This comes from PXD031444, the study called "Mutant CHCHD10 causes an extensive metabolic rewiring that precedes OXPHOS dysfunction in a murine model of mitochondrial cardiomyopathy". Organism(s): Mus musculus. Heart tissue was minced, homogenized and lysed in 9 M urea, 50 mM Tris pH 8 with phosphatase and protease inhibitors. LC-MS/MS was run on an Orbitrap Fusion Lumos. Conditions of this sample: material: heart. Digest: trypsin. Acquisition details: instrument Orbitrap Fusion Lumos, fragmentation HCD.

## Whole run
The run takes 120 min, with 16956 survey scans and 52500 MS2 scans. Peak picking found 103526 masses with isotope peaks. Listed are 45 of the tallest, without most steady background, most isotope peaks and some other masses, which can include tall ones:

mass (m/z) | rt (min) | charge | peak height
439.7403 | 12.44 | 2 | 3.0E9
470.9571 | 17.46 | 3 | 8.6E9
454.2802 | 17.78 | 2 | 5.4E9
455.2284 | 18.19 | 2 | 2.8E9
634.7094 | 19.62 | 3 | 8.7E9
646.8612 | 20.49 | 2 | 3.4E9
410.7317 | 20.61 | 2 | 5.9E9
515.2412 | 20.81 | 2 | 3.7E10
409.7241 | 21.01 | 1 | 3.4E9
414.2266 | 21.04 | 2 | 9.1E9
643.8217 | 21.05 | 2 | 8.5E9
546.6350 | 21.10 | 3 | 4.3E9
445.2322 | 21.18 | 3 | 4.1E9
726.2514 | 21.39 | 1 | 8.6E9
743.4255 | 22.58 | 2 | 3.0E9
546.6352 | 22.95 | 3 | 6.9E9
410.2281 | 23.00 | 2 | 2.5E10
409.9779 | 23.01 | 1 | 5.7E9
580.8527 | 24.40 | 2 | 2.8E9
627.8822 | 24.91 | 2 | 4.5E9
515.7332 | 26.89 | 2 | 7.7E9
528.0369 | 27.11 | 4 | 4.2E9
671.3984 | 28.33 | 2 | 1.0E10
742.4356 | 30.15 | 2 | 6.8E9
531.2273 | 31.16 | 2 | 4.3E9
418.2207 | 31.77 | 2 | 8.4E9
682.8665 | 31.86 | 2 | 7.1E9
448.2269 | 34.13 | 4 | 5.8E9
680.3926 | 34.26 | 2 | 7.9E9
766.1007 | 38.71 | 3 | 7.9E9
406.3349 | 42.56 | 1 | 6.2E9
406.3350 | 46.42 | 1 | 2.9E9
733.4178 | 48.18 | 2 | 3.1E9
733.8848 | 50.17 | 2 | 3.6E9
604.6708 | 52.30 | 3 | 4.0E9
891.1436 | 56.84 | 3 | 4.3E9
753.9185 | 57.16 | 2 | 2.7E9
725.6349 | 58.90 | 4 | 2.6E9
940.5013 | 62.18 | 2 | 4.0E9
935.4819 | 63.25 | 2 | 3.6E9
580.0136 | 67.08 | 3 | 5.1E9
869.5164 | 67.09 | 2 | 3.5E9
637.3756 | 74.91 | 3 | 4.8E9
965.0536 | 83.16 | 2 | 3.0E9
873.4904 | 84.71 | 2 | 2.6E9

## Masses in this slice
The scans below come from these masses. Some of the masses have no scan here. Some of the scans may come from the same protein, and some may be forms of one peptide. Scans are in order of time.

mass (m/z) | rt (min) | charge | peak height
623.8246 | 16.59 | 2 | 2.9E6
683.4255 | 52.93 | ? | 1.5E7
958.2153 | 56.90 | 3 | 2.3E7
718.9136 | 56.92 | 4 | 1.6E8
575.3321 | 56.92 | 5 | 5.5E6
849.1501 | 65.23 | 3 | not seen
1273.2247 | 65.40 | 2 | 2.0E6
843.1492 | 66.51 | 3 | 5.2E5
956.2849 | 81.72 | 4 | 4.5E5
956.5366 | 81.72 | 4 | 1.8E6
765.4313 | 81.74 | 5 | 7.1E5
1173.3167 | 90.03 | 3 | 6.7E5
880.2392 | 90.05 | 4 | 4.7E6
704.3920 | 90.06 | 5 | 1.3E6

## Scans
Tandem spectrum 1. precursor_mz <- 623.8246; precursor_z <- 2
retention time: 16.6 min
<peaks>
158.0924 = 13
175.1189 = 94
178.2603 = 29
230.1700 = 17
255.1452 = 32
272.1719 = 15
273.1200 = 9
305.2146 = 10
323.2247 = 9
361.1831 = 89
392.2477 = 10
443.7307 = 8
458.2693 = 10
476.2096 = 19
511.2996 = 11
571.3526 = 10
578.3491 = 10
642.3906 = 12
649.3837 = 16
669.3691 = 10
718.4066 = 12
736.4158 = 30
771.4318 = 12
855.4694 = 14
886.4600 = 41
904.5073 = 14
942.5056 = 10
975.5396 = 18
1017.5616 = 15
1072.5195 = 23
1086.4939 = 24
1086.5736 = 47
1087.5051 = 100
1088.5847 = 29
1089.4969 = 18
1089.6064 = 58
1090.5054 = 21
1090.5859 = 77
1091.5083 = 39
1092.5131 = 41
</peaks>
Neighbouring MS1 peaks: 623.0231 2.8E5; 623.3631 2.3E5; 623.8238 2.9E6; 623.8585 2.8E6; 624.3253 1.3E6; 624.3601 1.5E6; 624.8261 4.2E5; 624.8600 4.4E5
Call: [TMTpro]-H[Oxidation]IAEDADR
Probability correct: 90%
From: Tropomyosin alpha-1 chain (Tpm1, P58771)
Peak annotations: 158.0924 -> y1-NH3, 175.1189 -> y1, 273.1200 -> y2-NH3, 305.2146 -> intact tag, 361.1831 -> y3, 443.7307 -> b5^2, 458.2693 -> b1, 476.2096 -> y4, 571.3526 -> b2, 642.3906 -> b3, 771.4318 -> b4, 886.4600 -> b5, 1072.5195 -> b7

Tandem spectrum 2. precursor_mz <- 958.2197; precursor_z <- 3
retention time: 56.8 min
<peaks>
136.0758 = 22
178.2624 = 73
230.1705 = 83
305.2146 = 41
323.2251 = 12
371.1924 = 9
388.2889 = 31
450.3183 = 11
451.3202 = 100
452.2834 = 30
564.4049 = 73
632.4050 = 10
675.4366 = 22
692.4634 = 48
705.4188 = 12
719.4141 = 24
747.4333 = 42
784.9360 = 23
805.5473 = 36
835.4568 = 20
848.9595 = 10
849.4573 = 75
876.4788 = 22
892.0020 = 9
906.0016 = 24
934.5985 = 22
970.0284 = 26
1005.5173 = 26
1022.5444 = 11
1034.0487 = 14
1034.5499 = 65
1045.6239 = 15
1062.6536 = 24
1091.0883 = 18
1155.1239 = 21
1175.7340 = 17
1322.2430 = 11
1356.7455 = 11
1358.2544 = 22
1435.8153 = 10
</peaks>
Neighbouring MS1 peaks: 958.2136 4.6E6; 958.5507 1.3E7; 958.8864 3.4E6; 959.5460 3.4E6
Call: AQK[TMTpro]DEEK[TMTpro]MEIQEIQLK[TMTpro]
Probability correct: 99%
From: Tropomyosin alpha-1 chain (Tpm1, P58771)
Peak annotations: 305.2146 -> intact tag, 371.1924 -> EIQ internal, 451.3202 -> y1, 564.4049 -> y2, 632.4050 -> b3, 675.4366 -> y3-NH3, 692.4634 -> y3, 719.4141 -> b7^2, 747.4333 -> b4, 784.9360 -> b8^2, 805.5473 -> y4, 849.4573 -> b9^2, 876.4788 -> b5, 906.0016 -> b10^2, 934.5985 -> y5, 970.0284 -> b11^2, 1005.5173 -> b6, 1034.5499 -> b12^2, 1045.6239 -> y6-NH3, 1062.6536 -> y6, 1091.0883 -> b13^2, 1155.1239 -> b14^2, 1175.7340 -> y7, 1435.8153 -> y9

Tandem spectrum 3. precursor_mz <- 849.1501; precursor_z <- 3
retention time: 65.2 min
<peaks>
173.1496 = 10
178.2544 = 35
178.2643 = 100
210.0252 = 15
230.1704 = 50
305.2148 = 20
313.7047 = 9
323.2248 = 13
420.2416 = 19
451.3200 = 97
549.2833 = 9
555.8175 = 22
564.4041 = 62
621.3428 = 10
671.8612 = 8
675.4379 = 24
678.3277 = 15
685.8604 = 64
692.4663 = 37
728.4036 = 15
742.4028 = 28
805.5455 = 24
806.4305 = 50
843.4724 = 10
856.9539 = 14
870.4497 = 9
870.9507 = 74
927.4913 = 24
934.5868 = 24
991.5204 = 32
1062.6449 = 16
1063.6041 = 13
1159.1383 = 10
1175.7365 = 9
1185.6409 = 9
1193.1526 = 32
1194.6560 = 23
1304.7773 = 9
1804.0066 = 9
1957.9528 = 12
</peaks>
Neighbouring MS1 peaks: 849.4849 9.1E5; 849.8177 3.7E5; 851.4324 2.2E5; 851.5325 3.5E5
Call: [TMTpro]-DEEK[TMTpro]MELQEIQLK[TMTpro]
Probability correct: 50%
Could also be: [TMTpro]-DEEK[TMTpro]MEIQEIQLK[TMTpro] [50%]
From: Tropomyosin alpha-1 chain (Tpm1, P58771) (or a close relative)
Peak annotations for the first candidate: 305.2148 -> intact tag, 420.2416 -> b1, 451.3200 -> y1, 549.2833 -> b2, 555.8175 -> b4^2, 564.4041 -> y2, 621.3428 -> b5^2, 675.4379 -> y3-NH3, 678.3277 -> b3, 685.8604 -> b6^2, 692.4663 -> y3, 742.4028 -> b7^2, 805.5455 -> y4, 806.4305 -> b8^2, 843.4724 -> p-NH3^3, 870.9507 -> b9^2, 927.4913 -> b10^2, 934.5868 -> y5, 991.5204 -> b11^2, 1062.6449 -> y6, 1063.6041 -> y12^2, 1175.7365 -> y7, 1304.7773 -> y8

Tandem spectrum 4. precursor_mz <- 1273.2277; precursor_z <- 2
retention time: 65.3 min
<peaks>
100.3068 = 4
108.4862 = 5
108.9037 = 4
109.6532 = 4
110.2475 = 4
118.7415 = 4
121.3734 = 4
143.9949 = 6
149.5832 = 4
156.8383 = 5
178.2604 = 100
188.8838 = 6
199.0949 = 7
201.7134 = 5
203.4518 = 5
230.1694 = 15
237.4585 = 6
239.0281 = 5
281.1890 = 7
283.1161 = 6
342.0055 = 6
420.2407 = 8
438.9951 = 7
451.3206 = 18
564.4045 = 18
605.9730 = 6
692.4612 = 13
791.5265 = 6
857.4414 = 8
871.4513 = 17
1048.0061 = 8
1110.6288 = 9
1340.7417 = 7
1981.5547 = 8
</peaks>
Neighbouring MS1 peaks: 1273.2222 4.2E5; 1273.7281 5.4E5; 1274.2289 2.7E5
Call: [TMTpro]-DEEK[TMTpro]MELQEIQLK[TMTpro]
Probability correct: 45%
Could also be: [TMTpro]-DEEK[TMTpro]MEIQEIQLK[TMTpro] [45%]
From: Tropomyosin alpha-1 chain (Tpm1, P58771) (or a close relative)
Peak annotations for the first candidate: 420.2407 -> b1, 451.3206 -> y1, 564.4045 -> y2, 692.4612 -> y3, 1110.6288 -> b4

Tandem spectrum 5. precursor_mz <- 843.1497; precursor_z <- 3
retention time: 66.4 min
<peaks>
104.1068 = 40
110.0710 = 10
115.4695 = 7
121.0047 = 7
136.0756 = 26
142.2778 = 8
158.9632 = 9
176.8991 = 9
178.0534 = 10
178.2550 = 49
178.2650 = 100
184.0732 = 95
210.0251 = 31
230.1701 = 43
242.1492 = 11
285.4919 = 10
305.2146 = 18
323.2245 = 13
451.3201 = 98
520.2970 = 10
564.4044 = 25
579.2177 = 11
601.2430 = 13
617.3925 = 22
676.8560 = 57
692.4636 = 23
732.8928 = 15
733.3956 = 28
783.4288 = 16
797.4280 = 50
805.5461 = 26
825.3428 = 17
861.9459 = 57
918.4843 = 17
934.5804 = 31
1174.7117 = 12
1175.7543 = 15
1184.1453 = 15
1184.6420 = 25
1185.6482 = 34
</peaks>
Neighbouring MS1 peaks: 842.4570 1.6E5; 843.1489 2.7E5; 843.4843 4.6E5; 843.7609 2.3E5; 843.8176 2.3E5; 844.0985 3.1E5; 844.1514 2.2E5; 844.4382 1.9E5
Call: [TMTpro]-D[Dehydrated]EEK[TMTpro]MELQEIQLK[TMTpro]
Probability correct: 25%
Could also be: [TMTpro]-D[Dehydrated]EEK[TMTpro]MEIQEIQLK[TMTpro] [25%]; [TMTpro]-DE[Dehydrated]EK[TMTpro]MELQEIQLK[TMTpro] [10%]; [TMTpro]-DEE[Dehydrated]K[TMTpro]MELQEIQLK[TMTpro] [10%]
From: Tropomyosin alpha-1 chain (Tpm1, P58771) (or a close relative), if the peptide is right
Peak annotations for the first candidate: 305.2146 -> intact tag, 451.3201 -> y1, 564.4044 -> y2, 676.8560 -> b6^2, 692.4636 -> y3, 733.3956 -> b7^2, 797.4280 -> b8^2, 805.5461 -> y4, 861.9459 -> b9^2, 918.4843 -> b10^2, 934.5804 -> y5

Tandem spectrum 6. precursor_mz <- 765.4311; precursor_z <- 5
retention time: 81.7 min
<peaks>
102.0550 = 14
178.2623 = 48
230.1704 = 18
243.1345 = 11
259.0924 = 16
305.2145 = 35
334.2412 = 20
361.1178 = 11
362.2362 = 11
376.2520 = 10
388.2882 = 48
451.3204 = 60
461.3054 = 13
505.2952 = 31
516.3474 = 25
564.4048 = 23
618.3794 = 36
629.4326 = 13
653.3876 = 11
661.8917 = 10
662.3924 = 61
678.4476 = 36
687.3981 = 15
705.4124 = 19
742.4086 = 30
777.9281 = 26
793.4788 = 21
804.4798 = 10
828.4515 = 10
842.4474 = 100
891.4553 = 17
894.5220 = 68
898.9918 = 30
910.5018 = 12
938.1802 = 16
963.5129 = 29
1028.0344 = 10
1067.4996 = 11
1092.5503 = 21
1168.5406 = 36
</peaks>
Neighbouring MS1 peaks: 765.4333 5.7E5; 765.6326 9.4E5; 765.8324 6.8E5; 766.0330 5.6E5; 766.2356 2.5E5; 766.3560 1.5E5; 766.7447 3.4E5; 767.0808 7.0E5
Call: [TMTpro]-AELSEGK[TMTpro]C[Carbamidomethyl]AELEEELK[TMTpro]TVTN[Deamidated]NLK[TMTpro]
Probability correct: 95%
From: Tropomyosin alpha-1 chain (Tpm1, P58771)
Peak annotations: 102.0550 -> immonium E, 243.1345 -> EL internal, 259.0924 -> EE internal, 305.2145 -> intact tag, 361.1178 -> C[Carbamidomethyl]AE internal, 376.2520 -> b1, 451.3204 -> y1, 505.2952 -> b2, 564.4048 -> y2, 618.3794 -> b3, 653.3876 -> b7-H2O^2, 662.3924 -> b7^2, 678.4476 -> y3, 687.3981 -> b4-H2O, 705.4124 -> b4, 742.4086 -> b8^2, 777.9281 -> b9^2, 793.4788 -> y4, 804.4798 -> EELK[TMTpro] internal, 842.4474 -> b10^2, 894.5220 -> y5, 898.9918 -> b11^2, 910.5018 -> b16^3, 963.5129 -> b12^2, 1028.0344 -> b13^2, 1092.5503 -> b14^2

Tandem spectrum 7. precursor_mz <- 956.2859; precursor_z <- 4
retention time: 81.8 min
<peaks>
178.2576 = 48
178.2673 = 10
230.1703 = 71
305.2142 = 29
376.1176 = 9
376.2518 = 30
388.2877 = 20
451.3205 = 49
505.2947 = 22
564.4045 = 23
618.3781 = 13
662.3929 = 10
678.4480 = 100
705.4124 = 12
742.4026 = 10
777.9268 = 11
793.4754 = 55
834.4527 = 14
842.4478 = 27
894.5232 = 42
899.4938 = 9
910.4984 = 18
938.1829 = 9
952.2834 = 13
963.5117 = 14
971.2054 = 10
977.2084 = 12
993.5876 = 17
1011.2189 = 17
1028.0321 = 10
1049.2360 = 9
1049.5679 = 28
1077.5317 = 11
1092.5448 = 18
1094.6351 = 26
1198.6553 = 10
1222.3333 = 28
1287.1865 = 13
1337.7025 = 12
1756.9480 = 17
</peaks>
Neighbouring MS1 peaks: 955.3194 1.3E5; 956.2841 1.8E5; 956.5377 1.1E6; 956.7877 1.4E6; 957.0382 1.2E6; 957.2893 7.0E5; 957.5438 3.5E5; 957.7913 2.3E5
Compared with scan 6, this peptide measures about 1.00 Da lighter. Shared peaks include that scan's b10^2, b12^2, b13^2, b14^2, b16^3, y1, y2 and y3.
Call: [TMTpro]-AELSEGK[TMTpro]C[Carbamidomethyl]AELEEELK[TMTpro]TVTNNLK[TMTpro]
Probability correct: 99%
From: Tropomyosin alpha-1 chain (Tpm1, P58771)
Peak annotations: 305.2142 -> intact tag, 376.2518 -> b1, 451.3205 -> y1, 505.2947 -> b2, 564.4045 -> y2, 618.3781 -> b3, 662.3929 -> b7^2, 678.4480 -> y3, 705.4124 -> b4, 742.4026 -> b8^2, 777.9268 -> b9^2, 834.4527 -> b5, 842.4478 -> b10^2, 910.4984 -> b16^3, 963.5117 -> b12^2, 977.2084 -> b18^3, 1028.0321 -> b13^2, 1092.5448 -> b14^2

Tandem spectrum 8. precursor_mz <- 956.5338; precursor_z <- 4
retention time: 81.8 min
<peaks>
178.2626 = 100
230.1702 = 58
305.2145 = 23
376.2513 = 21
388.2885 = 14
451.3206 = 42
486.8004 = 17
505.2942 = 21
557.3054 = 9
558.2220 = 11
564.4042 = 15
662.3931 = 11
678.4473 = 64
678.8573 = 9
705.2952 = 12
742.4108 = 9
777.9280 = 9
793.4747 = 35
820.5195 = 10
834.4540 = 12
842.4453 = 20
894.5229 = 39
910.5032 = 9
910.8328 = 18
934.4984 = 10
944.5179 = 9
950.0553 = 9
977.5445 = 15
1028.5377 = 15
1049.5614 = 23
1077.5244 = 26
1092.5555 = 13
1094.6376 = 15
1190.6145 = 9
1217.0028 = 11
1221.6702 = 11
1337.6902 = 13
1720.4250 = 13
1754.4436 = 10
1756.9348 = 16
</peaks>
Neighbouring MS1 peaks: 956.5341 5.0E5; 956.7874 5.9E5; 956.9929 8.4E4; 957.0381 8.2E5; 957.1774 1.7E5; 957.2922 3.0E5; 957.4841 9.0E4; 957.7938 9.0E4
Same neutral mass as scan 6, at another charge and at about the same time. The peaks in common include that scan's b10^2, b14^2, b16^3, y1, y2, y3, y4 and y5.
Call: [TMTpro]-AELSEGK[TMTpro]C[Carbamidomethyl]AELEEELK[TMTpro]TVTN[Deamidated]NLK[TMTpro]
Probability correct: 95%
From: Tropomyosin alpha-1 chain (Tpm1, P58771)
Peak annotations: 305.2145 -> intact tag, 376.2513 -> b1, 451.3206 -> y1, 505.2942 -> b2, 564.4042 -> y2, 662.3931 -> b7^2, 678.4473 -> y3, 742.4108 -> b8^2, 777.9280 -> b9^2, 793.4747 -> y4, 820.5195 -> y9^2, 834.4540 -> b5, 842.4453 -> b10^2, 894.5229 -> y5, 910.5032 -> b16^3, 910.8328 -> b16^3+i, 1092.5555 -> b14^2, 1094.6376 -> y7

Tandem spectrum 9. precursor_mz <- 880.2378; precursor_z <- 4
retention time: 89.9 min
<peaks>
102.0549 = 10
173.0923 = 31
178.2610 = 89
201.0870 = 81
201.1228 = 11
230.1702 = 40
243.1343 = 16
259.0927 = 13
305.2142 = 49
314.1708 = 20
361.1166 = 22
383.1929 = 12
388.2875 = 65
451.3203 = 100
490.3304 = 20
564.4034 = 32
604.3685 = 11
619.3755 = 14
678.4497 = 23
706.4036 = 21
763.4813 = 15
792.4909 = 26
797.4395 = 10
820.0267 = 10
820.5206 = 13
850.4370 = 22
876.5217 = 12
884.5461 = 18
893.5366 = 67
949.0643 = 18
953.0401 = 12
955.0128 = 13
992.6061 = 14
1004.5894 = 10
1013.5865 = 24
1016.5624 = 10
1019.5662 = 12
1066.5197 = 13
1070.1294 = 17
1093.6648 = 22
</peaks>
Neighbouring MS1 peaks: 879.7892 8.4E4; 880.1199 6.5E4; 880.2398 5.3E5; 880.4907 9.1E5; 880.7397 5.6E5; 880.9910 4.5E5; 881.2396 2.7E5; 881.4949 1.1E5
Relative to scan 7, the neutral mass is about 304.19 Da lighter. Recurring here: scan 7's y1, y2 and y3.
Call: AELSEGK[TMTpro]C[Carbamidomethyl]AELEEELK[TMTpro]TVTNNLK[TMTpro]
Probability correct: 99%
From: Tropomyosin alpha-1 chain (Tpm1, P58771)
Peak annotations: 102.0549 -> immonium E, 173.0923 -> a2, 201.0870 -> b2, 201.1228 -> LS internal, 243.1343 -> EL internal, 259.0927 -> EE internal, 305.2142 -> intact tag, 314.1708 -> b3, 361.1166 -> C[Carbamidomethyl]AE internal, 383.1929 -> b4-H2O, 451.3203 -> y1, 490.3304 -> GK[TMTpro] internal, 564.4034 -> y2, 619.3755 -> EGK[TMTpro] internal, 678.4497 -> y3, 706.4036 -> SEGK[TMTpro] internal, 763.4813 -> y8^2, 792.4909 -> y4, 820.0267 -> y9^2, 884.5461 -> y10^2, 893.5366 -> y5, 949.0643 -> y11^2, 992.6061 -> y6, 1004.5894 -> y12-H2O^2, 1013.5865 -> y12^2, 1019.5662 -> b7, 1070.1294 -> y13^2

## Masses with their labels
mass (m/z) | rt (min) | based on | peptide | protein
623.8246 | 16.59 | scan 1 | [TMTpro]-H[Oxidation]IAEDADR | Tpm1
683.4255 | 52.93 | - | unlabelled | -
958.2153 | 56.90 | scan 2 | AQK[TMTpro]DEEK[TMTpro]MEIQEIQLK[TMTpro] | Tpm1
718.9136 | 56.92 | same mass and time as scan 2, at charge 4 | AQK[TMTpro]DEEK[TMTpro]MEIQEIQLK[TMTpro] | Tpm1
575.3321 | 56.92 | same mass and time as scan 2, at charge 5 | AQK[TMTpro]DEEK[TMTpro]MEIQEIQLK[TMTpro] | Tpm1
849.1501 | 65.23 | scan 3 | [TMTpro]-DEEK[TMTpro]MELQEIQLK[TMTpro] (I or L uncertain) | Tpm1 (or a close relative)
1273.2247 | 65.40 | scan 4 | [TMTpro]-DEEK[TMTpro]MELQEIQLK[TMTpro] (I or L uncertain) | Tpm1 (or a close relative)
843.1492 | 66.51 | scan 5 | [TMTpro]-D[Dehydrated]EEK[TMTpro]MELQEIQLK[TMTpro] (only a guess) | Tpm1 (or a close relative), if the peptide is right
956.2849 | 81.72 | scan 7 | [TMTpro]-AELSEGK[TMTpro]C[Carbamidomethyl]AELEEELK[TMTpro]TVTNNLK[TMTpro] | Tpm1
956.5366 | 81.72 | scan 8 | [TMTpro]-AELSEGK[TMTpro]C[Carbamidomethyl]AELEEELK[TMTpro]TVTN[Deamidated]NLK[TMTpro] | Tpm1
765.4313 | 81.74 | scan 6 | [TMTpro]-AELSEGK[TMTpro]C[Carbamidomethyl]AELEEELK[TMTpro]TVTN[Deamidated]NLK[TMTpro] | Tpm1
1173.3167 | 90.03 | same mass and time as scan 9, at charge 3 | AELSEGK[TMTpro]C[Carbamidomethyl]AELEEELK[TMTpro]TVTNNLK[TMTpro] | Tpm1
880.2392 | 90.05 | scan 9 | AELSEGK[TMTpro]C[Carbamidomethyl]AELEEELK[TMTpro]TVTNNLK[TMTpro] | Tpm1
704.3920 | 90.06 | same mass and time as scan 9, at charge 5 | AELSEGK[TMTpro]C[Carbamidomethyl]AELEEELK[TMTpro]TVTNNLK[TMTpro] | Tpm1

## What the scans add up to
- Scans 1, 2, 3, 4, 6, 7, 8 and 9: 4 peptides of Tropomyosin alpha-1 chain (Tpm1, P58771). These scans cover residues 134-149, 153-160 and 183-205 of its 284 residues. 1 of the peptides could also come from a close relative. Scan 5 may belong here too.